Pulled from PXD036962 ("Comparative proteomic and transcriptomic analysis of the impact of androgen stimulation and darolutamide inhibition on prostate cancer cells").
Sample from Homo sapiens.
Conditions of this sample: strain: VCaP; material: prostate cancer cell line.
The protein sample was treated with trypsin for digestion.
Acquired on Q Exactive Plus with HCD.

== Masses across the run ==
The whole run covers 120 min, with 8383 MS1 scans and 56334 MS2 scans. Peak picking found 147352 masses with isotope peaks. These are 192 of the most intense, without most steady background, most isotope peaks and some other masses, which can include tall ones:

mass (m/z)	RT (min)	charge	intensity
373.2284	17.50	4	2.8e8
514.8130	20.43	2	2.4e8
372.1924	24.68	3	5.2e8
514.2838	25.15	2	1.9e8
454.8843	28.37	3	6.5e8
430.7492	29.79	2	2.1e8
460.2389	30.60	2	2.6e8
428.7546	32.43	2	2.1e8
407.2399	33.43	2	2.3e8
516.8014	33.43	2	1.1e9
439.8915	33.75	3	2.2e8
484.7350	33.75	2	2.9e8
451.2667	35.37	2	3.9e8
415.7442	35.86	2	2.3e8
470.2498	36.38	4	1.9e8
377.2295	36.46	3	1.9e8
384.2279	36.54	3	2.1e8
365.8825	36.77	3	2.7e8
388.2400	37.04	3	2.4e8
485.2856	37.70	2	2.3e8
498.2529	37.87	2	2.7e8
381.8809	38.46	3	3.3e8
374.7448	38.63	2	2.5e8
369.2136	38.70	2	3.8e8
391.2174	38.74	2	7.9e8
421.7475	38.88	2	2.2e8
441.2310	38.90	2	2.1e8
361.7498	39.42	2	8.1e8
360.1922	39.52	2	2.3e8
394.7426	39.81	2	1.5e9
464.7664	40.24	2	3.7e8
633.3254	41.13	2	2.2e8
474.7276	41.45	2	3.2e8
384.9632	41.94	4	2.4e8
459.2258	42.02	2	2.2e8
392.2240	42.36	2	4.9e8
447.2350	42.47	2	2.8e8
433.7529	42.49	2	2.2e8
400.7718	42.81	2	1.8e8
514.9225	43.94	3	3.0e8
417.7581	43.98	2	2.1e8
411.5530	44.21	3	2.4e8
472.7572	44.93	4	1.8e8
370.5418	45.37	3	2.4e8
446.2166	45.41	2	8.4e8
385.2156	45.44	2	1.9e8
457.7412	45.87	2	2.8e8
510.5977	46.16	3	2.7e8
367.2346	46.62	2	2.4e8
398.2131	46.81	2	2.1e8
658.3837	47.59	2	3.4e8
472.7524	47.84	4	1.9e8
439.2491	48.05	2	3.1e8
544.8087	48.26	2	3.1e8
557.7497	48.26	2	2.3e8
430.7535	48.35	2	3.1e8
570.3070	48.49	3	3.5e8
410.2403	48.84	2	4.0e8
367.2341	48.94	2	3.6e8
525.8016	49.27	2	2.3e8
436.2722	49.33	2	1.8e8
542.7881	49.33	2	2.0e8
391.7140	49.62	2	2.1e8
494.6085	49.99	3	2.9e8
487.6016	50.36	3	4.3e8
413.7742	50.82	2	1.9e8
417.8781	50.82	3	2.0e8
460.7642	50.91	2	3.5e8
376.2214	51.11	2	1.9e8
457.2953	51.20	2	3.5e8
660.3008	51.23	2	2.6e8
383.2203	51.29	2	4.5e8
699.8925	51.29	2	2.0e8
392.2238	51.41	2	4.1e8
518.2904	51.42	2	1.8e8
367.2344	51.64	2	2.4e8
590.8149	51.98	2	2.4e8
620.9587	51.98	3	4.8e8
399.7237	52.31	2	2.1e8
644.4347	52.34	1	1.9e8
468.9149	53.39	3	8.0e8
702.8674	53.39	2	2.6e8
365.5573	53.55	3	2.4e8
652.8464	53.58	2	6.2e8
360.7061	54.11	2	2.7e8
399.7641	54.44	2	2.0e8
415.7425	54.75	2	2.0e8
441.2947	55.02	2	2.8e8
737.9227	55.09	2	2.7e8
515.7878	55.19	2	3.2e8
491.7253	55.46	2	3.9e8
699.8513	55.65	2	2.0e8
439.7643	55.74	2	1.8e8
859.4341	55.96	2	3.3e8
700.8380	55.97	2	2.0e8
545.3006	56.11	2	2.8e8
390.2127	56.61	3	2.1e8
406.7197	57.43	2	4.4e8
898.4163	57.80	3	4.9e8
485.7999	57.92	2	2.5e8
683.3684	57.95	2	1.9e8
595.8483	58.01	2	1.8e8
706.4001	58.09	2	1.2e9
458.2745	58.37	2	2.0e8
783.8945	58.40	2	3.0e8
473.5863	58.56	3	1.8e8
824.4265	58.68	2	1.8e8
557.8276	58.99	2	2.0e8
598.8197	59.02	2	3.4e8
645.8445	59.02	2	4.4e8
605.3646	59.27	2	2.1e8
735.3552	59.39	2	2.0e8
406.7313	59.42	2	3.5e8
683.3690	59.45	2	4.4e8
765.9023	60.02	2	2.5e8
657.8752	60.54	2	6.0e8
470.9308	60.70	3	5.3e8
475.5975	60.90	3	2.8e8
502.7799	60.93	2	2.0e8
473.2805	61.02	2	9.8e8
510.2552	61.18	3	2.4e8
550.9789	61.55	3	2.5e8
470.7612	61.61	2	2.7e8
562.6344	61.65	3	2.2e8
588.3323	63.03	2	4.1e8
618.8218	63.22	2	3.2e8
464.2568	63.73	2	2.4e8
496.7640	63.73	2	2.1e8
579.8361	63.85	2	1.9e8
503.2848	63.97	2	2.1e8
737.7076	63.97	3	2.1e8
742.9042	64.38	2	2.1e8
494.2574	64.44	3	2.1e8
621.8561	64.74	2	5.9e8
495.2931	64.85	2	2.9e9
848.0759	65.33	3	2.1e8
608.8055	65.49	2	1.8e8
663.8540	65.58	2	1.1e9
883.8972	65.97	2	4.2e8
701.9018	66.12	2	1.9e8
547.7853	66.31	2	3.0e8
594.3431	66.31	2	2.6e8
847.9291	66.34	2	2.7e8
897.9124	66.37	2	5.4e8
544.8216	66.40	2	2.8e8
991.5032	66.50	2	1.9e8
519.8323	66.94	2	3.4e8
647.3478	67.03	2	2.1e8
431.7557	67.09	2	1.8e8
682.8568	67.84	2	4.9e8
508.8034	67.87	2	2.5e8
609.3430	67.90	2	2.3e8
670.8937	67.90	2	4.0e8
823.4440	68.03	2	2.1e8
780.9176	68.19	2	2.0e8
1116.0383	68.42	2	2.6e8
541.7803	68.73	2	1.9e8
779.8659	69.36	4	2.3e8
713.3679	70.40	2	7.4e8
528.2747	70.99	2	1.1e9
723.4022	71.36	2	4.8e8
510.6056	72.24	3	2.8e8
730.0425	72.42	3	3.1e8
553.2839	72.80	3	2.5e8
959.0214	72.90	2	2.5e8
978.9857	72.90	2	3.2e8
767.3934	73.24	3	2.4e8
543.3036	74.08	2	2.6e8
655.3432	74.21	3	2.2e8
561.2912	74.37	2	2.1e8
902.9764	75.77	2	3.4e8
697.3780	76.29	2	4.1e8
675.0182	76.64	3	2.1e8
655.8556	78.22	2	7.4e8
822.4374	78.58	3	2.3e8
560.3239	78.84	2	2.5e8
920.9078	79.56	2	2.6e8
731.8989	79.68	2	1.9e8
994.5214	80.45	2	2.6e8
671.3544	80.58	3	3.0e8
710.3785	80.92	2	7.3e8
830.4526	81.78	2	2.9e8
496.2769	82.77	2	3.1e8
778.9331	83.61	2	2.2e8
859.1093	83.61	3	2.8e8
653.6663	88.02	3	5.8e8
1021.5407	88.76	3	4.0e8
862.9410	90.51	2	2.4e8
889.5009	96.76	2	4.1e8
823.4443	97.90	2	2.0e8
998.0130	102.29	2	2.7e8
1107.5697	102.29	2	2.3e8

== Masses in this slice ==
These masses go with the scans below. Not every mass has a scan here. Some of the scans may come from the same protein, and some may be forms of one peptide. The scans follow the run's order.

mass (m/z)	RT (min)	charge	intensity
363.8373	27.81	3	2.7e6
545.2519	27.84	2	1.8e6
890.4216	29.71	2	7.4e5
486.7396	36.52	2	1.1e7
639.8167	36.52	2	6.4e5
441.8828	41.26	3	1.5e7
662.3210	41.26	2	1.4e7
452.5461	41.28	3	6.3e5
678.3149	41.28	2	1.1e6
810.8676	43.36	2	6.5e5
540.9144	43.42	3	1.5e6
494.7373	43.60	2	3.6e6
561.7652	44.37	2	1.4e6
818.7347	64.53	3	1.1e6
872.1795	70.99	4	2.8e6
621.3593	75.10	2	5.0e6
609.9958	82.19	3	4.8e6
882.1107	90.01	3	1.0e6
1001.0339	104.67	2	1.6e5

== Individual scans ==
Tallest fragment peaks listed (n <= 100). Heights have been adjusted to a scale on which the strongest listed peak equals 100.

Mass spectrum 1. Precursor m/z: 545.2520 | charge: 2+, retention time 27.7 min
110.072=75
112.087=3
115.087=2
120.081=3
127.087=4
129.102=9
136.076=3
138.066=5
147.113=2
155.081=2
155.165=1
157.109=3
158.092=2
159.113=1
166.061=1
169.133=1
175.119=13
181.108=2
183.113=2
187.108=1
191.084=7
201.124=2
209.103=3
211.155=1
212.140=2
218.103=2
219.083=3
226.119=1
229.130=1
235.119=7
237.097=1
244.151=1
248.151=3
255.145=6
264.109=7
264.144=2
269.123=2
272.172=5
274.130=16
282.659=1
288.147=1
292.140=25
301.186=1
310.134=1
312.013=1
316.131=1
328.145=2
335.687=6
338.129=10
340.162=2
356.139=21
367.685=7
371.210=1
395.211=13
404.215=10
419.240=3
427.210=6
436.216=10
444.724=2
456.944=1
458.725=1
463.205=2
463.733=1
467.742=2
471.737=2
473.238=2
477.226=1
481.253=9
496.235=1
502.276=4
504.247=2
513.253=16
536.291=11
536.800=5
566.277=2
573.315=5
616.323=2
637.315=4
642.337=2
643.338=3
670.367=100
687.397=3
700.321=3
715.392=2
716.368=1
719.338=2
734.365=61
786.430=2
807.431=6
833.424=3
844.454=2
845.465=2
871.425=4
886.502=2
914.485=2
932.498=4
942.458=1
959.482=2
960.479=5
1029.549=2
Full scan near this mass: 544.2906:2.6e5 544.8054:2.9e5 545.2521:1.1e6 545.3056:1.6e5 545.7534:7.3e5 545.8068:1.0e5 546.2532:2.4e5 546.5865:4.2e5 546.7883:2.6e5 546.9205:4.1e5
Identified fragments: 175.119 = y1 +R; 272.172 = y2 +P; 419.240 = y3 +F; 566.277 = y4 +M[+15.9949]; 637.315 = y5 +A; 734.365 = y6 +P; 367.685 = y6(2+); 871.425 = y7 +H; 436.216 = y7(2+); 942.458 = y8 +A; 471.737 = y8(2+); 219.083 = b2 +M[+15.9949]A; 356.139 = b3 +H; 157.109 = y1-H2O; 158.092 = y1-NH3; 255.145 = y2-NH3; 502.276 = y4-CH4SO; 573.315 = y5-CH4SO; 670.367 = y6-CH4SO; 335.687 = y6-CH4SO(2+); 807.431 = y7-CH4SO; 404.215 = y7-CH4SO(2+); 155.081 = b2-CH4SO; 292.140 = b3-CH4SO; 338.129 = b3-H2O; 191.084 = a2; 328.145 = a3; 513.253 = p-CH4SO(2+); 316.131 = int PAM[+15.9949]; 110.072 = imm H; 112.087 = imm R-NH3; 120.081 = imm F
Likeliest peptide: M[+15.9949]AHPAM[+15.9949]FPR (near certain)
From: TSC22 domain family protein 1 (TSC22D1, Q15714)

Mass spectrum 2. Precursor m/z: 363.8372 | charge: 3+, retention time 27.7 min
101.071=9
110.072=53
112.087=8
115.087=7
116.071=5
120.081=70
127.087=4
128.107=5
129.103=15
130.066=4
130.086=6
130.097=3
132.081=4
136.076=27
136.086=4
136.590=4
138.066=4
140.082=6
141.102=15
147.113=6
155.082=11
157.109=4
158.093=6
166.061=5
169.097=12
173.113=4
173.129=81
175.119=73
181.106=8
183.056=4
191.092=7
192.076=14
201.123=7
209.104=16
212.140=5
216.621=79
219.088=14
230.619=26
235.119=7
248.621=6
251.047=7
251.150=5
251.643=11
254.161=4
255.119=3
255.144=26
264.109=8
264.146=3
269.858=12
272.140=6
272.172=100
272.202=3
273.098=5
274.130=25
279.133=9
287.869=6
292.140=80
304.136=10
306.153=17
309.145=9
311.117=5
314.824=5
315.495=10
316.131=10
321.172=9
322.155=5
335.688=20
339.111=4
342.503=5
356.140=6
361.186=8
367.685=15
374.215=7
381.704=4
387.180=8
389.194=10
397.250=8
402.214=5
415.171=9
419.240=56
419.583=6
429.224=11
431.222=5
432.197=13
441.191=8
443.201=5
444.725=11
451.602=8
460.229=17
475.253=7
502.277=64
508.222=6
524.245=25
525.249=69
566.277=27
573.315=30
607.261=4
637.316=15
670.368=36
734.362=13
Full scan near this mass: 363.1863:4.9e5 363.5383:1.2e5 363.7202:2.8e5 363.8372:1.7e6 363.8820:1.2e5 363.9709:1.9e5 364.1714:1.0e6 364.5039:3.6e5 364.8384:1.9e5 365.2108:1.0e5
The same neutral mass as scan 1, in a different charge state and at about the same time. The peaks in common include that scan's b3, y1, y2, y3, y4, y5, y6 and y6(2+).
Identified fragments: 175.119 = y1 +R; 272.172 = y2 +P; 136.590 = y2(2+); 419.240 = y3 +F; 566.277 = y4 +M[+15.9949]; 637.316 = y5 +A; 734.362 = y6 +P; 367.685 = y6(2+); 314.824 = y8(3+) +AH; 356.140 = b3 +M[+15.9949]AH; 157.109 = y1-H2O; 158.093 = y1-NH3; 254.161 = y2-H2O; 255.144 = y2-NH3; 402.214 = y3-NH3; 502.277 = y4-CH4SO; 573.315 = y5-CH4SO; 670.368 = y6-CH4SO; 335.688 = y6-CH4SO(2+); 155.082 = b2-CH4SO; 292.140 = b3-CH4SO; 389.194 = b4-CH4SO; 460.229 = b5-CH4SO; 342.503 = p-CH4SO(3+); 316.131 = int PAM[+15.9949]; 110.072 = imm H; 112.087 = imm R-NH3; 120.081 = imm F
Likeliest peptide: M[+15.9949]AHPAM[+15.9949]FPR (near certain)
From: TSC22 domain family protein 1 (TSC22D1, Q15714)

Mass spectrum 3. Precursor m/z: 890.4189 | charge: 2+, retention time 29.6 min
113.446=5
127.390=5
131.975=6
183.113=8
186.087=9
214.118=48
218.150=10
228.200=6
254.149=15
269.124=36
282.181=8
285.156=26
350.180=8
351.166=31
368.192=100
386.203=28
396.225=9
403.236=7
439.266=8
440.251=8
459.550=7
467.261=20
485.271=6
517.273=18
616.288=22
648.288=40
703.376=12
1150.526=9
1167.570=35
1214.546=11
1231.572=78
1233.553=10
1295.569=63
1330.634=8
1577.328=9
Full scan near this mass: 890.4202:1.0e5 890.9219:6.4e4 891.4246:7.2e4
Identified fragments: 218.150 = y2 +AK; 517.273 = y5 +NGQ; 703.376 = y7 +SV; 1295.569 = y12; 648.288 = y12(2+); 214.118 = b2 +VN; 285.156 = b3 +A; 386.203 = b4 +T; 485.271 = b5 +V; 1231.572 = y12-CH4SO; 616.288 = y12-CH4SO(2+); 1330.634 = y13-CH4SO; 368.192 = b4-H2O; 467.261 = b5-H2O; 186.087 = int NA
Likeliest peptide: VNATVPSNM[+15.9949]M[+15.9949]SVNGQAK (near certain)
From: Golgi resident protein GCP60 (ACBD3, Q9H3P7)

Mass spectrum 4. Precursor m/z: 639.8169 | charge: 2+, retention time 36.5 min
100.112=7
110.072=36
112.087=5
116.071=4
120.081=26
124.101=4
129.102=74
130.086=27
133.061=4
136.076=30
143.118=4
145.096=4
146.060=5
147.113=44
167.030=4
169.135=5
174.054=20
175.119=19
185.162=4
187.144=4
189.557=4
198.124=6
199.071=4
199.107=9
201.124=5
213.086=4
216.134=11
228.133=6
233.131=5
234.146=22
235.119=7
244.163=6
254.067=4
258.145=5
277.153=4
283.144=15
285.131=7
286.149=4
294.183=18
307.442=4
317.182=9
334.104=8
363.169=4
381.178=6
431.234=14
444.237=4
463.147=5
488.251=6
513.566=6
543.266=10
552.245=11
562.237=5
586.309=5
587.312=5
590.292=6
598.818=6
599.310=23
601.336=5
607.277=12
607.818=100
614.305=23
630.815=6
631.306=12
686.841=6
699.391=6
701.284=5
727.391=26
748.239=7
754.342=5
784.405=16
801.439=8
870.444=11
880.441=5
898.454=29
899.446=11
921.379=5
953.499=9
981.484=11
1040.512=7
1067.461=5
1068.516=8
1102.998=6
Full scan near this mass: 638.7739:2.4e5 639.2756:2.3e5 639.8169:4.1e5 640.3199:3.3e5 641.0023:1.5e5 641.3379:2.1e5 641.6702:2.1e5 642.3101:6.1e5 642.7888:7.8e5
Identified fragments: 147.113 = y1 +K; 234.146 = y2 +S; 381.178 = y3 +M[+15.9949]; 552.245 = y5 +GN; 286.149 = b2 +RE; 543.266 = b4 +WA; 614.305 = b5 +A; 727.391 = b6 +L; 784.405 = b7 +G; 898.454 = b8 +N; 129.102 = y1-H2O; 130.086 = y1-NH3; 216.134 = y2-H2O; 317.182 = y3-CH4SO; 363.169 = y3-H2O; 880.441 = b8-H2O; 981.484 = b9-CH4SO; 1068.516 = b10-CH4SO; 444.237 = a3; 586.309 = a5; 699.391 = a6; 607.818 = p-CH4SO(2+); 630.815 = p-H2O(2+); 631.306 = p-NH3(2+); 112.087 = imm R-NH3
Likeliest peptide: REWAALGNM[+15.9949]SK (near certain)
From: Golgi resident protein GCP60 (ACBD3, Q9H3P7)

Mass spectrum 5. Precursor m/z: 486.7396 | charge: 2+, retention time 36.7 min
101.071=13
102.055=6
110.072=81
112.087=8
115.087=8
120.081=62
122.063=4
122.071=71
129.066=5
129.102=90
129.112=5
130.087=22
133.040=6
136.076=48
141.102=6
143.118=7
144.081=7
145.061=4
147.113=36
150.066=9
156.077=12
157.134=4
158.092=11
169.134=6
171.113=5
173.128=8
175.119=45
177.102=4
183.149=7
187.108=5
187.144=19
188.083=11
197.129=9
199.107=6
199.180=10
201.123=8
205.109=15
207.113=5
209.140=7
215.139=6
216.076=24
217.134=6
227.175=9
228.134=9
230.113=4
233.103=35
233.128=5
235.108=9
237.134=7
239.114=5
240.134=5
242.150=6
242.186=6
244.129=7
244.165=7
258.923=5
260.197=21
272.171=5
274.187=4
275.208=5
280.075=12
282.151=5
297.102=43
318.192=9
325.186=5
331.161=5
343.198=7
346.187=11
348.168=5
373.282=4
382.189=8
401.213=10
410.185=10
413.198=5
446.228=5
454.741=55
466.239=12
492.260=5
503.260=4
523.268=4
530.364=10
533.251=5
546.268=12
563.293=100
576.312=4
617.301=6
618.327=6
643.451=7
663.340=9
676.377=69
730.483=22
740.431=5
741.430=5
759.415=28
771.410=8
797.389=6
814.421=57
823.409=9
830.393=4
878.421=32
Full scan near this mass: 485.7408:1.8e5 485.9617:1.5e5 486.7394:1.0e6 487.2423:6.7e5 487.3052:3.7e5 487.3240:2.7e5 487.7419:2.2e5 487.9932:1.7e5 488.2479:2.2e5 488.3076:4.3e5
Identified fragments: 175.119 = y1 +R; 466.239 = y4 +SGF; 563.293 = y5 +P; 282.151 = y5(2+); 676.377 = y6 +L; 297.102 = b2 +[+27.9949]-HM; 410.185 = b3 +L; 158.092 = y1-NH3; 546.268 = y5-NH3; 382.189 = a3; 110.072 = imm H; 112.087 = imm R-NH3; 120.081 = imm F; 129.112 = imm R
Likeliest peptide: [+27.9949]-HMLPSGFR (toss-up)
From: Large ribosomal subunit protein eL32 (RPL32, P62910), if the peptide is right

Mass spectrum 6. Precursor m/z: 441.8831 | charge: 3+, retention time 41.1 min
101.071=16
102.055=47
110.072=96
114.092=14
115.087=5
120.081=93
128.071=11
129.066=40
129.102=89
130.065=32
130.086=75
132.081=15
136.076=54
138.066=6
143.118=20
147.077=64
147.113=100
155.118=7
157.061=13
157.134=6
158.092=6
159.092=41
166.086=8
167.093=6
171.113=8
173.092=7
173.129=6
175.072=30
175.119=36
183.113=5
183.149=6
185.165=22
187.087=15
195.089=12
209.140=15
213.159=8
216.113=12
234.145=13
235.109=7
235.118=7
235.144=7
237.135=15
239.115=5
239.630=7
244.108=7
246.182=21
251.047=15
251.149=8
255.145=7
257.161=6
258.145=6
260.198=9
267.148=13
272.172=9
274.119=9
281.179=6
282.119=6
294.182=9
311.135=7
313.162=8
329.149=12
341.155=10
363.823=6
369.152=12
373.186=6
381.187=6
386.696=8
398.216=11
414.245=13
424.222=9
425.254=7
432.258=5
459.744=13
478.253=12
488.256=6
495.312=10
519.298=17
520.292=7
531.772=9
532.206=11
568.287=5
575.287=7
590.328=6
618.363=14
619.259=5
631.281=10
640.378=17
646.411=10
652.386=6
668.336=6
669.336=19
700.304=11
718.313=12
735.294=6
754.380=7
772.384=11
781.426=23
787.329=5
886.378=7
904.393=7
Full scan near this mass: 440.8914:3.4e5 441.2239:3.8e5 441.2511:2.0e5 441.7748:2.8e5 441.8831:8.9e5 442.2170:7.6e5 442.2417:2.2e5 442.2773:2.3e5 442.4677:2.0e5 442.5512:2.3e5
Identified fragments: 147.113 = y1 +K; 246.182 = y2 +V; 432.258 = y3 +W; 519.298 = y4 +S; 618.363 = y5 +V; 781.426 = y6 +Y; 459.744 = y7(2+) +H; 488.256 = y8(2+) +G; 531.772 = y9(2+) +S; 575.287 = y10(2+) +S; 175.072 = b2 +SS; 129.102 = y1-H2O; 130.086 = y1-NH3; 157.061 = b2-H2O; 787.329 = b8-H2O; 147.077 = a2; 282.119 = int SGH; 369.152 = int SSGH; 373.186 = int VSW; 110.072 = imm H; 136.076 = imm Y; 159.092 = imm W
Likeliest peptide: SSSSGHYVSWVK (near certain)
From: Ubiquitin carboxyl-terminal hydrolase 14 (USP14, P54578)

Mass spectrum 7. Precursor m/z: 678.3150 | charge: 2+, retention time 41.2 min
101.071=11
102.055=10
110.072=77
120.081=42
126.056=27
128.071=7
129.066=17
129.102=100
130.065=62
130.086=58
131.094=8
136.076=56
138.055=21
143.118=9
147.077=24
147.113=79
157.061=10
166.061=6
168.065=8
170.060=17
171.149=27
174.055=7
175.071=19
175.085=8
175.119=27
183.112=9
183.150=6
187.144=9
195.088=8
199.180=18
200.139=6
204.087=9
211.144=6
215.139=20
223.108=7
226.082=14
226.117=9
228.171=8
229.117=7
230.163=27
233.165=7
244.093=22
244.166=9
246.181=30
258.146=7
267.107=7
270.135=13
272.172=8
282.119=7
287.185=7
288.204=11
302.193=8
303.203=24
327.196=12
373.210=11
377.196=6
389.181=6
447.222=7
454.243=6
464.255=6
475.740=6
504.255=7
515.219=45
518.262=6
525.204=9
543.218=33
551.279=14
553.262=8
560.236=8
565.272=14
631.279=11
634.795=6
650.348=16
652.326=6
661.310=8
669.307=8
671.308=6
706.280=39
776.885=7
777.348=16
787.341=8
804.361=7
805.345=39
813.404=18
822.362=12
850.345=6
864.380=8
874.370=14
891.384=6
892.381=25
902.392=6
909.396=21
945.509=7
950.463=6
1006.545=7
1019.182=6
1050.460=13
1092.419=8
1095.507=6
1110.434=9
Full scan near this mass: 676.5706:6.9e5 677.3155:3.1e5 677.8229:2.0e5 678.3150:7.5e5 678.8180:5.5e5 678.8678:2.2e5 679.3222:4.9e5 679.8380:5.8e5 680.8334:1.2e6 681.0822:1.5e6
Compared with scan 6, this peptide measures about 31.99 Da heavier. Shared peaks include that scan's b2, y1 and y2. Moved by the same mass, divided by the ion's charge: that scan's y3 to 464.255, y4 to 551.279, y5 to 650.348, y6 to 813.404, y7(2+) to 475.740.
Identified fragments: 147.113 = y1 +K; 246.181 = y2 +V; 464.255 = y3 +W[+31.9898]; 551.279 = y4 +S; 650.348 = y5 +V; 813.404 = y6 +Y; 950.463 = y7 +H; 475.740 = y7(2+); 504.255 = y8(2+) +G; 634.795 = y11(2+) +SSS; 175.071 = b2 +SS; 543.218 = b6; 706.280 = b7 +Y; 805.345 = b8 +V; 892.381 = b9 +S; 1110.434 = b10 +W[+31.9898]; 129.102 = y1-H2O; 130.086 = y1-NH3; 228.171 = y2-H2O; 447.222 = y3-NH3; 157.061 = b2-H2O; 244.093 = b3-H2O; 525.204 = b6-H2O; 787.341 = b8-H2O; 874.370 = b9-H2O; 1092.419 = b10-H2O; 147.077 = a2; 515.219 = a6; 777.348 = a8; 864.380 = a9; 669.307 = p-H2O(2+); 195.088 = int GH; 282.119 = int SGH; 110.072 = imm H; 136.076 = imm Y
Likeliest peptide: SSSSGHYVSW[+31.9898]VK (very likely)
From: Ubiquitin carboxyl-terminal hydrolase 14 (USP14, P54578)

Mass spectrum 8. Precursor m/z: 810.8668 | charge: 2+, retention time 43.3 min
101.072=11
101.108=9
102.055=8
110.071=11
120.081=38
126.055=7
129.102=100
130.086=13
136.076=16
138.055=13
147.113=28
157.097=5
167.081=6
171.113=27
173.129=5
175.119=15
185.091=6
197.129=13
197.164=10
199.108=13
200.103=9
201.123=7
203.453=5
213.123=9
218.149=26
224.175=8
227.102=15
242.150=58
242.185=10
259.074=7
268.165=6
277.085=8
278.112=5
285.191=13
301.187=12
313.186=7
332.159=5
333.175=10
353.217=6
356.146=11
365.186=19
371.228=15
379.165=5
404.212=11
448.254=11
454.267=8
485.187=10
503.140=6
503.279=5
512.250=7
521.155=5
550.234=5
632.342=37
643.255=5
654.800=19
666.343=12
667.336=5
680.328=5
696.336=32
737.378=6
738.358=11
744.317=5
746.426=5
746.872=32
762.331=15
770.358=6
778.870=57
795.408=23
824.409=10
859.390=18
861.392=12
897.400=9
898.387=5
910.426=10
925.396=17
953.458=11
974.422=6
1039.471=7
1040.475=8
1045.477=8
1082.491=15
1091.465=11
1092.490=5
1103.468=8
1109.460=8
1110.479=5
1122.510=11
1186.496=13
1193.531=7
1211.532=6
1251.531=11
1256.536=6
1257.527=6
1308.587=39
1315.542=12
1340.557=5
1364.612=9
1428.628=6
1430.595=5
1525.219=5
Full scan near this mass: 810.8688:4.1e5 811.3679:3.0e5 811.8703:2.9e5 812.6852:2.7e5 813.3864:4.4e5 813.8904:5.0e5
Identified fragments: 147.113 = y1 +K; 218.149 = y2 +A; 365.186 = y3 +M[+15.9949]; 512.250 = y4 +F; 696.336 = y6 +PS; 859.390 = y7 +Y; 974.422 = y8 +D; 1103.468 = y9 +E; 242.185 = b2 +KL; 371.228 = b3 +E; 762.331 = b6 +M[+15.9949]ED; 925.396 = b7 +Y; 1109.460 = b9 +PS; 1256.536 = b10 +F; 129.102 = y1-H2O; 130.086 = y1-NH3; 201.123 = y2-NH3; 301.187 = y3-CH4SO; 448.254 = y4-CH4SO; 632.342 = y6-CH4SO; 910.426 = y8-CH4SO; 1039.471 = y9-CH4SO; 1315.542 = y11-CH4SO; 1428.628 = y12-CH4SO; 224.175 = b2-H2O; 353.217 = b3-H2O; 454.267 = b4-CH4SO; 744.317 = b6-H2O; 861.392 = b7-CH4SO; 1045.477 = b9-CH4SO; 1091.465 = b9-H2O; 101.108 = a1; 897.400 = a7; 778.870 = p-CH4SO(2+); 332.159 = int PSF; 521.155 = int EM[+15.9949]ED; 550.234 = int PSFM[+15.9949]A; 102.055 = imm E; 120.081 = imm F; 136.076 = imm Y; 1040.475 = y9-CH4SO+i
Likeliest peptide: KLEM[+15.9949]EDYPSFM[+15.9949]AK (near certain)
From: Protein AATF (AATF, Q9NY61)

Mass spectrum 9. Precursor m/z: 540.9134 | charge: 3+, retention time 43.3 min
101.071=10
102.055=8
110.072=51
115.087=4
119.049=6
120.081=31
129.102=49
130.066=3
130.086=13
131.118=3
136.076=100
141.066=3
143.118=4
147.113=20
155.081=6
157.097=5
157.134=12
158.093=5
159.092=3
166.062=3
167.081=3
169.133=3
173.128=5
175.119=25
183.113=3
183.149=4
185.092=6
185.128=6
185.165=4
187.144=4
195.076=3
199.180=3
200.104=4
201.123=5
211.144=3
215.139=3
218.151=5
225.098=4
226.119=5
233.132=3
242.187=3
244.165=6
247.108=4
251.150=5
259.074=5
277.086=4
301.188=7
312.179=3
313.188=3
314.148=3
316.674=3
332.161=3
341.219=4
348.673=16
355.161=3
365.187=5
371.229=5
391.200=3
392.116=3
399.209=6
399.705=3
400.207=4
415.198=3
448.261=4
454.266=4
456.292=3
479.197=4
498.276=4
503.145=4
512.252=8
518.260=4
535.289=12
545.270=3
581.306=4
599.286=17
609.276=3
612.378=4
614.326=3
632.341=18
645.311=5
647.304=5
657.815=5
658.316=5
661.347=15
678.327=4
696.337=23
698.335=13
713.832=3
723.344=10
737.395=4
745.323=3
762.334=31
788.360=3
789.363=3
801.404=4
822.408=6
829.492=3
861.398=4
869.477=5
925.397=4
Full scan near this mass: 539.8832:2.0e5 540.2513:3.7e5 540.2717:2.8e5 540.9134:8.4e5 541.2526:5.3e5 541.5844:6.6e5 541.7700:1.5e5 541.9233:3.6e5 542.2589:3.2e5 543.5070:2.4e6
Same neutral mass as scan 8, at another charge and at about the same time. The peaks in common include that scan's b3, b6, b7, y1, y2, y3, y4 and y6.
Identified fragments: 147.113 = y1 +K; 218.151 = y2 +A; 365.187 = y3 +M[+15.9949]; 512.252 = y4 +F; 599.286 = y5 +S; 696.337 = y6 +P; 348.673 = y6(2+); 242.187 = b2 +KL; 371.229 = b3 +E; 518.260 = b4 +M[+15.9949]; 647.304 = b5 +E; 762.334 = b6 +D; 925.397 = b7 +Y; 129.102 = y1-H2O; 130.086 = y1-NH3; 201.123 = y2-NH3; 301.188 = y3-CH4SO; 535.289 = y5-CH4SO; 632.341 = y6-CH4SO; 678.327 = y6-H2O; 316.674 = y6-CH4SO(2+); 454.266 = b4-CH4SO; 698.335 = b6-CH4SO; 861.398 = b7-CH4SO; 314.148 = int PSF-H2O; 332.161 = int PSF; 479.197 = int PSFM[+15.9949]; 102.055 = imm E; 120.081 = imm F; 136.076 = imm Y
Likeliest peptide: KLEM[+15.9949]EDYPSFM[+15.9949]AK (near certain)
From: Protein AATF (AATF, Q9NY61)

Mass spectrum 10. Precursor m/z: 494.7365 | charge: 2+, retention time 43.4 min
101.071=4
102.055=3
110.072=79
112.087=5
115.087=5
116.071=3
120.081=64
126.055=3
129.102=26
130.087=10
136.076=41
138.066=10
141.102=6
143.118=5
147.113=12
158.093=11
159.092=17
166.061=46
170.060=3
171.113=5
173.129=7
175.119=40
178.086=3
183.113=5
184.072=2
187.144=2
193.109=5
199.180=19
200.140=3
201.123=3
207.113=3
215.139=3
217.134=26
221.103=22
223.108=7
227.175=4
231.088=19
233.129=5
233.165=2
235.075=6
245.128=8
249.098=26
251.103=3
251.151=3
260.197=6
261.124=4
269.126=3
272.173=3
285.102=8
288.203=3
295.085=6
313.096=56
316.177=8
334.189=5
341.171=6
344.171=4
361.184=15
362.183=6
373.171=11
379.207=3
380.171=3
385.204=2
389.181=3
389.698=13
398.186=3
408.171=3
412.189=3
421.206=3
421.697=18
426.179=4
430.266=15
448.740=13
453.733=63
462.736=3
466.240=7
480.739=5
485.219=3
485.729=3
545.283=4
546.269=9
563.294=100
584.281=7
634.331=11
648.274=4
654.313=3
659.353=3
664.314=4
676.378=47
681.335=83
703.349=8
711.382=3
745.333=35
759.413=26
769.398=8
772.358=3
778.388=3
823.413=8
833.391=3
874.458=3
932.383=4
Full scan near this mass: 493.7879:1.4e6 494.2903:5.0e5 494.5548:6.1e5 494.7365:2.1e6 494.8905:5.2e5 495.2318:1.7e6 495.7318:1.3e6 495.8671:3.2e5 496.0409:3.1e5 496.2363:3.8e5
Identified fragments: 175.119 = y1 +R; 379.207 = y3 +GF; 466.240 = y4 +S; 563.294 = y5 +P; 676.378 = y6 +L; 823.413 = y7 +M[+15.9949]; 166.061 = b1 +[+27.9949]-H; 313.096 = b2 +M[+15.9949]; 426.179 = b3 +L; 158.093 = y1-NH3; 362.183 = y3-NH3; 545.283 = y5-H2O; 546.269 = y5-NH3; 659.353 = y6-NH3; 759.413 = y7-CH4SO; 249.098 = b2-CH4SO; 295.085 = b2-H2O; 408.171 = b3-H2O; 138.066 = a1; 285.102 = a2; 398.186 = a3; 462.736 = p-CH4SO(2+); 485.729 = p-H2O(2+); 389.181 = int PSGF; 110.072 = imm H; 112.087 = imm R-NH3; 120.081 = imm F
Likeliest peptide: [+27.9949]-HM[+15.9949]LPSGFR (very likely)
From: Large ribosomal subunit protein eL32 (RPL32, P62910)

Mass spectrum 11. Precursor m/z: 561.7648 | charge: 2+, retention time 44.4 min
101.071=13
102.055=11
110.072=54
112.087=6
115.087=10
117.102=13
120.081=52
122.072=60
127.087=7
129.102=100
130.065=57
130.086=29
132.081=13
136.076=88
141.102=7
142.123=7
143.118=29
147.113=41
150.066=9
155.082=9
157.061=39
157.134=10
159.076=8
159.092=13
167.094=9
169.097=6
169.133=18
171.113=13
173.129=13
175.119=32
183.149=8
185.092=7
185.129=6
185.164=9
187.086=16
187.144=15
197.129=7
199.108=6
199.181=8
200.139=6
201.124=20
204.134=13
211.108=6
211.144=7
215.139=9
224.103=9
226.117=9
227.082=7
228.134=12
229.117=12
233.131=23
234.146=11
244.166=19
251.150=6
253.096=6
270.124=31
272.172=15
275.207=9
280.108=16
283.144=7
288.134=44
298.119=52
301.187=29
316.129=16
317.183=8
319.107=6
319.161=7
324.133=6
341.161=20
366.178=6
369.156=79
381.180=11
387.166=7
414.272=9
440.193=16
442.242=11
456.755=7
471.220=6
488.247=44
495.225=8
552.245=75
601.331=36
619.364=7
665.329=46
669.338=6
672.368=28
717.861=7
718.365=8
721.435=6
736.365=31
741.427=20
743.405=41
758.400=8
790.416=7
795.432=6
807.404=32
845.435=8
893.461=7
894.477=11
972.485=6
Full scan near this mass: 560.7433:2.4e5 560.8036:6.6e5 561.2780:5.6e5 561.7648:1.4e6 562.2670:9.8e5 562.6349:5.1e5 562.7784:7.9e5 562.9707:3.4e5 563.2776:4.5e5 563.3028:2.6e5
Compared with scan 4, this peptide measures about 156.10 Da lighter. Recurring here: that scan's y1, y2, y3 and y5. Shifted by that mass: scan 4's b4 to 387.166 (b3 here).
Identified fragments: 147.113 = y1 +K; 234.146 = y2 +S; 381.180 = y3 +M[+15.9949]; 495.225 = y4 +N; 552.245 = y5 +G; 665.329 = y6 +L; 736.365 = y7 +A; 807.404 = y8 +A; 316.129 = b2 +EW; 387.166 = b3 +A; 129.102 = y1-H2O; 130.086 = y1-NH3; 317.183 = y3-CH4SO; 488.247 = y5-CH4SO; 601.331 = y6-CH4SO; 672.368 = y7-CH4SO; 743.405 = y8-CH4SO; 298.119 = b2-H2O; 369.156 = b3-H2O; 440.193 = b4-H2O; 102.055 = a1; 288.134 = a2; 319.107 = int GNM[+15.9949]; 442.242 = int WAAL; 159.092 = imm W
Likeliest peptide: EWAALGNM[+15.9949]SK (near certain)
From: Golgi resident protein GCP60 (ACBD3, Q9H3P7)

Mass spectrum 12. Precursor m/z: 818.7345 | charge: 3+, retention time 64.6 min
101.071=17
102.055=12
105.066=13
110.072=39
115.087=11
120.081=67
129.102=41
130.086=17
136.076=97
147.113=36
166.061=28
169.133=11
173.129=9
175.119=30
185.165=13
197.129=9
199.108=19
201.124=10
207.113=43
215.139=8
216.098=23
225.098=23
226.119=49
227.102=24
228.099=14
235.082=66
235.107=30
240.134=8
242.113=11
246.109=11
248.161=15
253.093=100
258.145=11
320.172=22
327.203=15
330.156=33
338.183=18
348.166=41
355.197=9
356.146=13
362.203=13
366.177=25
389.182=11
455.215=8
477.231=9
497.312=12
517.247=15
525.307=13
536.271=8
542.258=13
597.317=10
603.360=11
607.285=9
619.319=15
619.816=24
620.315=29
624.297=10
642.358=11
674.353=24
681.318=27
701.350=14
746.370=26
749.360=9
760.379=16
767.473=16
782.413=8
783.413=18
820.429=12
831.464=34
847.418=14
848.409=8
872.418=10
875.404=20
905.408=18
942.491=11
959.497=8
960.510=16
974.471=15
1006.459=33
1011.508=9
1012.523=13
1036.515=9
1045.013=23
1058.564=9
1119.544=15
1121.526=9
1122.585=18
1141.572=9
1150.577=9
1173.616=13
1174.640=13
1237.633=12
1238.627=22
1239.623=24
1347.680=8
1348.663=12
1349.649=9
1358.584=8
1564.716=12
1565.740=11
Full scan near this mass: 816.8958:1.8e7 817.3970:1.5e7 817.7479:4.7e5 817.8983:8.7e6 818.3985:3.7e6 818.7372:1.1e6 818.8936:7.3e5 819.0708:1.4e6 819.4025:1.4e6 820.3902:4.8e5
Identified fragments: 147.113 = y1 +K; 248.161 = y2 +T; 362.203 = y3 +N; 477.231 = y4 +D; 624.297 = y5 +F; 681.318 = y6 +G; 905.408 = y8 +SH; 1006.459 = y9 +T; 1119.544 = y10 +I; 1564.716 = y14; 1045.013 = y20(2+); 166.061 = b1 +[+27.9949]-H; 253.093 = b2 +S; 366.177 = b3 +L; 607.285 = b6 +PSG; 129.102 = y1-H2O; 130.086 = y1-NH3; 235.082 = b2-H2O; 348.166 = b3-H2O; 959.497 = b10-H2O; 225.098 = a2; 338.183 = a3; 240.134 = int SGL-H2O; 242.113 = int PSG; 258.145 = int SGL; 355.197 = int LPSG; 525.307 = int PSGLGL; 101.071 = imm Q; 102.055 = imm E; 110.072 = imm H; 120.081 = imm F
Likeliest peptide: [+27.9949]-HSLPSGLGLSETQITSHGFDNTK (very likely)
From: Arfaptin-1 (ARFIP1, P53367)

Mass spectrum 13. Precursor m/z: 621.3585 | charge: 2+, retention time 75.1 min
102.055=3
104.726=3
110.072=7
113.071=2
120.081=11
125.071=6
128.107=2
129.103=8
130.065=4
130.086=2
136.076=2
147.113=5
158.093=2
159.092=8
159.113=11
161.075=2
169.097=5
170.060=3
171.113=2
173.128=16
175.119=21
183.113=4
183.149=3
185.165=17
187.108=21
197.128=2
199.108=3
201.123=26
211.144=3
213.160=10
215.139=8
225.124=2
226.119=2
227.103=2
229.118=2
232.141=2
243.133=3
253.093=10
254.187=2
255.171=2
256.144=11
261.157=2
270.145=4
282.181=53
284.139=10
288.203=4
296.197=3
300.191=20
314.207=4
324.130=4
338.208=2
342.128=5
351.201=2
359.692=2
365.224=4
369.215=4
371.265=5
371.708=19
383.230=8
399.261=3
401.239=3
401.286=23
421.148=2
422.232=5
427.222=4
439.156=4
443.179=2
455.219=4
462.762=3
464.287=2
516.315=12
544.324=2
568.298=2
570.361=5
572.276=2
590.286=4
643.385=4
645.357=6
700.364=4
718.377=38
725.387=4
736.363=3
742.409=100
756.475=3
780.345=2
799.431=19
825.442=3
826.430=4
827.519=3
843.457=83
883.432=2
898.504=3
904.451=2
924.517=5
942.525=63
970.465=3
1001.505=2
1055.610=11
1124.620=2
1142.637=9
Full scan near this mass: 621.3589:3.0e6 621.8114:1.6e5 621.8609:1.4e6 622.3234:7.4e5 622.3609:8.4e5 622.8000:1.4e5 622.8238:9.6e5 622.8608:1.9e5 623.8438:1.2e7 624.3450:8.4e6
Identified fragments: 175.119 = y1 +R; 288.203 = y2 +L; 401.286 = y3 +I; 516.315 = y4 +D; 645.357 = y5 +E; 742.409 = y6 +P; 371.708 = y6(2+); 843.457 = y7 +T; 422.232 = y7(2+); 942.525 = y8 +V; 1055.610 = y9 +I; 1142.637 = y10 +S; 187.108 = b2 +VS; 300.191 = b3 +I; 399.261 = b4 +V; 158.093 = y1-NH3; 725.387 = y6-NH3; 825.442 = y7-H2O; 826.430 = y7-NH3; 924.517 = y8-H2O; 462.762 = y8-H2O(2+); 169.097 = b2-H2O; 282.181 = b3-H2O; 159.113 = a2; 371.265 = a4; 171.113 = int TP-CO; 173.128 = int SI-CO; 183.113 = int SI-H2O; 185.165 = int IV-CO; 199.108 = int TP; 201.123 = int SI; 213.160 = int IV; 227.103 = int PE; 229.118 = int DI; 296.197 = int IVT-H2O; 314.207 = int IVT; 342.128 = int PED; 401.239 = int SIVT; 443.179 = int TPED; 568.298 = int PEDIL; 102.055 = imm E
Likeliest peptide: VSIVTPEDILR (near certain)
From: Ubiquitin carboxyl-terminal hydrolase 14 (USP14, P54578)

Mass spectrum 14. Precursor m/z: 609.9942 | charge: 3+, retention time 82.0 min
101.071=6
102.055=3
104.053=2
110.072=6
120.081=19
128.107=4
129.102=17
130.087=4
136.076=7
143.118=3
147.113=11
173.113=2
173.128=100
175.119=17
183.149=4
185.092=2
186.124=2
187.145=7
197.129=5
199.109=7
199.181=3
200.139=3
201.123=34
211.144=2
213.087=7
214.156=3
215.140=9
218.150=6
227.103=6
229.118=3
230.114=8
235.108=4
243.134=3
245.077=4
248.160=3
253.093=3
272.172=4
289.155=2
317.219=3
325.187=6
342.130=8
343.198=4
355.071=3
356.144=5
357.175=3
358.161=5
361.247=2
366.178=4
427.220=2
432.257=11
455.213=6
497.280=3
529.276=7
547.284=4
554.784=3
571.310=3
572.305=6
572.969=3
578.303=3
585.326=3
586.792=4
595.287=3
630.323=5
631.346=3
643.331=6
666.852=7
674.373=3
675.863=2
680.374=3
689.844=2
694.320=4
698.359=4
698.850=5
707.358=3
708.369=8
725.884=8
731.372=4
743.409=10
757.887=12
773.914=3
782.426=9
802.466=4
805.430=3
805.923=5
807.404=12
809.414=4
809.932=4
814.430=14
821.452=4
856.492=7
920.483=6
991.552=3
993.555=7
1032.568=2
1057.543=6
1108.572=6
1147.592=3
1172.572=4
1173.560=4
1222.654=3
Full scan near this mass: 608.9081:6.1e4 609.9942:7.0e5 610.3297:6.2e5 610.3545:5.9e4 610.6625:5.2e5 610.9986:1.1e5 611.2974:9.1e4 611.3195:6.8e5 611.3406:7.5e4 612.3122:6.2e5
Identified fragments: 175.119 = y1 +R; 432.257 = y3 +KE; 547.284 = y4 +D; 694.320 = y5 +M[+15.9949]; 807.404 = y6 +L; 920.483 = y7 +I; 1057.543 = y8 +H; 529.276 = y8(2+); 1172.572 = y9 +D; 586.792 = y9(2+); 643.331 = y10(2+) +I; 707.358 = y11(2+) +Q; 757.887 = y12(2+) +T; 814.430 = y13(2+) +L; 201.123 = b2 +SI; 630.323 = y5-CH4SO; 743.409 = y6-CH4SO; 856.492 = y7-CH4SO; 497.280 = y8-CH4SO(2+); 1108.572 = y9-CH4SO; 698.359 = y11-H2O(2+); 725.884 = y12-CH4SO(2+); 782.426 = y13-CH4SO(2+); 805.430 = y13-H2O(2+); 805.923 = y13-NH3(2+); 173.128 = a2; 187.145 = int LT-CO; 197.129 = int LT-H2O; 215.140 = int LT; 229.118 = int ID; 230.114 = int TQ; 253.093 = int DH; 325.187 = int LTQ-H2O; 343.198 = int LTQ; 357.175 = int QID; 366.178 = int IDH; 101.071 = imm Q; 102.055 = imm E; 104.053 = imm M; 110.072 = imm H
Likeliest peptide: SILTQIDHILM[+15.9949]DKER (near certain)
From: Protein AATF (AATF, Q9NY61)

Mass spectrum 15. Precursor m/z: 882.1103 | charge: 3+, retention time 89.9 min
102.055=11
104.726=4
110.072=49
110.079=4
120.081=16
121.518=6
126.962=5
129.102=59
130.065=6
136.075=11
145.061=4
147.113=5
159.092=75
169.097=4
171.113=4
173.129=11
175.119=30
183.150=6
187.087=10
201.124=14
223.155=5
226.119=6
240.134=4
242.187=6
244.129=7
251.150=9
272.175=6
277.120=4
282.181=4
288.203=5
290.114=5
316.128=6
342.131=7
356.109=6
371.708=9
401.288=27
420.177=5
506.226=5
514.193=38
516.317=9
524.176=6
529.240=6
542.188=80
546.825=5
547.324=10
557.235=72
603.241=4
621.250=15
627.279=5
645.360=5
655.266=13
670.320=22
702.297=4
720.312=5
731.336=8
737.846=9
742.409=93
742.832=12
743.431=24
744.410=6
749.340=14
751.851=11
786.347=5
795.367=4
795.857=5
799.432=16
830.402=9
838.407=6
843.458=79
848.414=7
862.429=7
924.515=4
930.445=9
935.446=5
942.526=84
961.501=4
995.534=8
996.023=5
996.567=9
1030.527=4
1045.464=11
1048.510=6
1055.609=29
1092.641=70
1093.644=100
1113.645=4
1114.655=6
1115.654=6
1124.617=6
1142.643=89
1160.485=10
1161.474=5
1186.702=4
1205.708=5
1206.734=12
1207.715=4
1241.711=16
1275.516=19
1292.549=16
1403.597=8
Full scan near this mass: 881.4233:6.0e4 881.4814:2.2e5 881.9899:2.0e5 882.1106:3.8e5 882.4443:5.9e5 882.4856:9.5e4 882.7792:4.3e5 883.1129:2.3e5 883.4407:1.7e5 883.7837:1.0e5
Compared with scan 13, this peptide measures about 1402.61 Da heavier. The peaks in common include that scan's y4, y5, y6, y6(2+), y7, y8, y9 and y10.
Identified fragments: 175.119 = y1 +R; 288.203 = y2 +L; 401.288 = y3 +I; 516.317 = y4 +D; 645.360 = y5 +E; 742.409 = y6 +P; 371.708 = y6(2+); 843.458 = y7 +T; 942.526 = y8 +V; 1055.609 = y9 +I; 1142.643 = y10 +S; 1241.711 = y11 +V; 995.534 = y17(2+); 356.109 = b3 +[-17.0265]-QDE; 542.188 = b4 +W; 655.266 = b5 +I; 1045.464 = b8 +KFD; 1160.485 = b9 +D; 1275.516 = b10 +D; 751.851 = b12(2+) +KV; 795.367 = b13(2+) +S; 924.515 = y8-H2O; 524.176 = b4-H2O; 742.832 = b12-H2O(2+); 786.347 = b13-H2O(2+); 514.193 = a4; 627.279 = a5; 173.129 = int SI-CO; 201.124 = int SI; 242.187 = int IK; 244.129 = int DK; 316.128 = int EW; 342.131 = int PED; 506.226 = int KFDD; 102.055 = imm E; 120.081 = imm F; 159.092 = imm W
Likeliest peptide: [-17.0265]-QDEWIKFDDDKVSIVTPEDILR (near certain)
From: Ubiquitin carboxyl-terminal hydrolase 14 (USP14, P54578)

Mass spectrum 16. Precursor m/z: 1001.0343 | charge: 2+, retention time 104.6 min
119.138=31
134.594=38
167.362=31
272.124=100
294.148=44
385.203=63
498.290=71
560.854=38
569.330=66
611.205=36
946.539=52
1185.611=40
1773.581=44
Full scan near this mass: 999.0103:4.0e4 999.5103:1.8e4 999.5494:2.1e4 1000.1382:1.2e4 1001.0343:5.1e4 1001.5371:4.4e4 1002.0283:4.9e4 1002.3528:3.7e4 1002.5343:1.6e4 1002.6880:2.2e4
Identified fragments: 294.148 = y2 +M[+15.9949]K; 946.539 = y8; 272.124 = b3 +EAA; 385.203 = b4 +L; 498.290 = b5 +L; 569.330 = b6 +A
Likeliest peptide: EAALLALEEDIQANLIM[+15.9949]K (very likely)
From: ATPase family gene 2 protein homolog A (AFG2A, Q8NB90)

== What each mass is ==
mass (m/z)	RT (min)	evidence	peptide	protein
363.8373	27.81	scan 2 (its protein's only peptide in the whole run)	M[+15.9949]AHPAM[+15.9949]FPR	TSC22D1 (rests on one peptide)
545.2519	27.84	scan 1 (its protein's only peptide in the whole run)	M[+15.9949]AHPAM[+15.9949]FPR	TSC22D1 (rests on one peptide)
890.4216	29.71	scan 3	VNATVPSNM[+15.9949]M[+15.9949]SVNGQAK	ACBD3
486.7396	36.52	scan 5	[+27.9949]-HMLPSGFR (uncertain)	RPL32, if the peptide is right
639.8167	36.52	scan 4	REWAALGNM[+15.9949]SK	ACBD3
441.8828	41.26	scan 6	SSSSGHYVSWVK	USP14
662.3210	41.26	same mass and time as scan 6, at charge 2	SSSSGHYVSWVK	USP14
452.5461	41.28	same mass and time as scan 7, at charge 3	SSSSGHYVSW[+31.9898]VK	USP14
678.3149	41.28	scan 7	SSSSGHYVSW[+31.9898]VK	USP14
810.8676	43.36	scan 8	KLEM[+15.9949]EDYPSFM[+15.9949]AK	AATF
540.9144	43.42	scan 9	KLEM[+15.9949]EDYPSFM[+15.9949]AK	AATF
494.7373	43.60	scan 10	[+27.9949]-HM[+15.9949]LPSGFR	RPL32
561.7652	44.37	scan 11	EWAALGNM[+15.9949]SK	ACBD3
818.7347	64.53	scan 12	[+27.9949]-HSLPSGLGLSETQITSHGFDNTK	ARFIP1
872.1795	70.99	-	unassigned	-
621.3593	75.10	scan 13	VSIVTPEDILR	USP14
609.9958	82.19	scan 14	SILTQIDHILM[+15.9949]DKER	AATF
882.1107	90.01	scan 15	[-17.0265]-QDEWIKFDDDKVSIVTPEDILR	USP14
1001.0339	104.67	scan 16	EAALLALEEDIQANLIM[+15.9949]K	AFG2A

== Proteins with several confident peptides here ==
- Scans 3, 4 and 11: 3 peptides of Golgi resident protein GCP60 (ACBD3, Q9H3P7). These scans cover residues 144-154 and 323-339 of its 528 residues.
- Scans 6, 7, 13 and 15: 3 peptides of Ubiquitin carboxyl-terminal hydrolase 14 (USP14, P54578). These scans cover residues 430-441 and 444-465 of its 494 residues.
- Scans 8, 9 and 14: 2 peptides of Protein AATF (AATF, Q9NY61). These scans cover residues 342-354 and 391-405 of its 560 residues.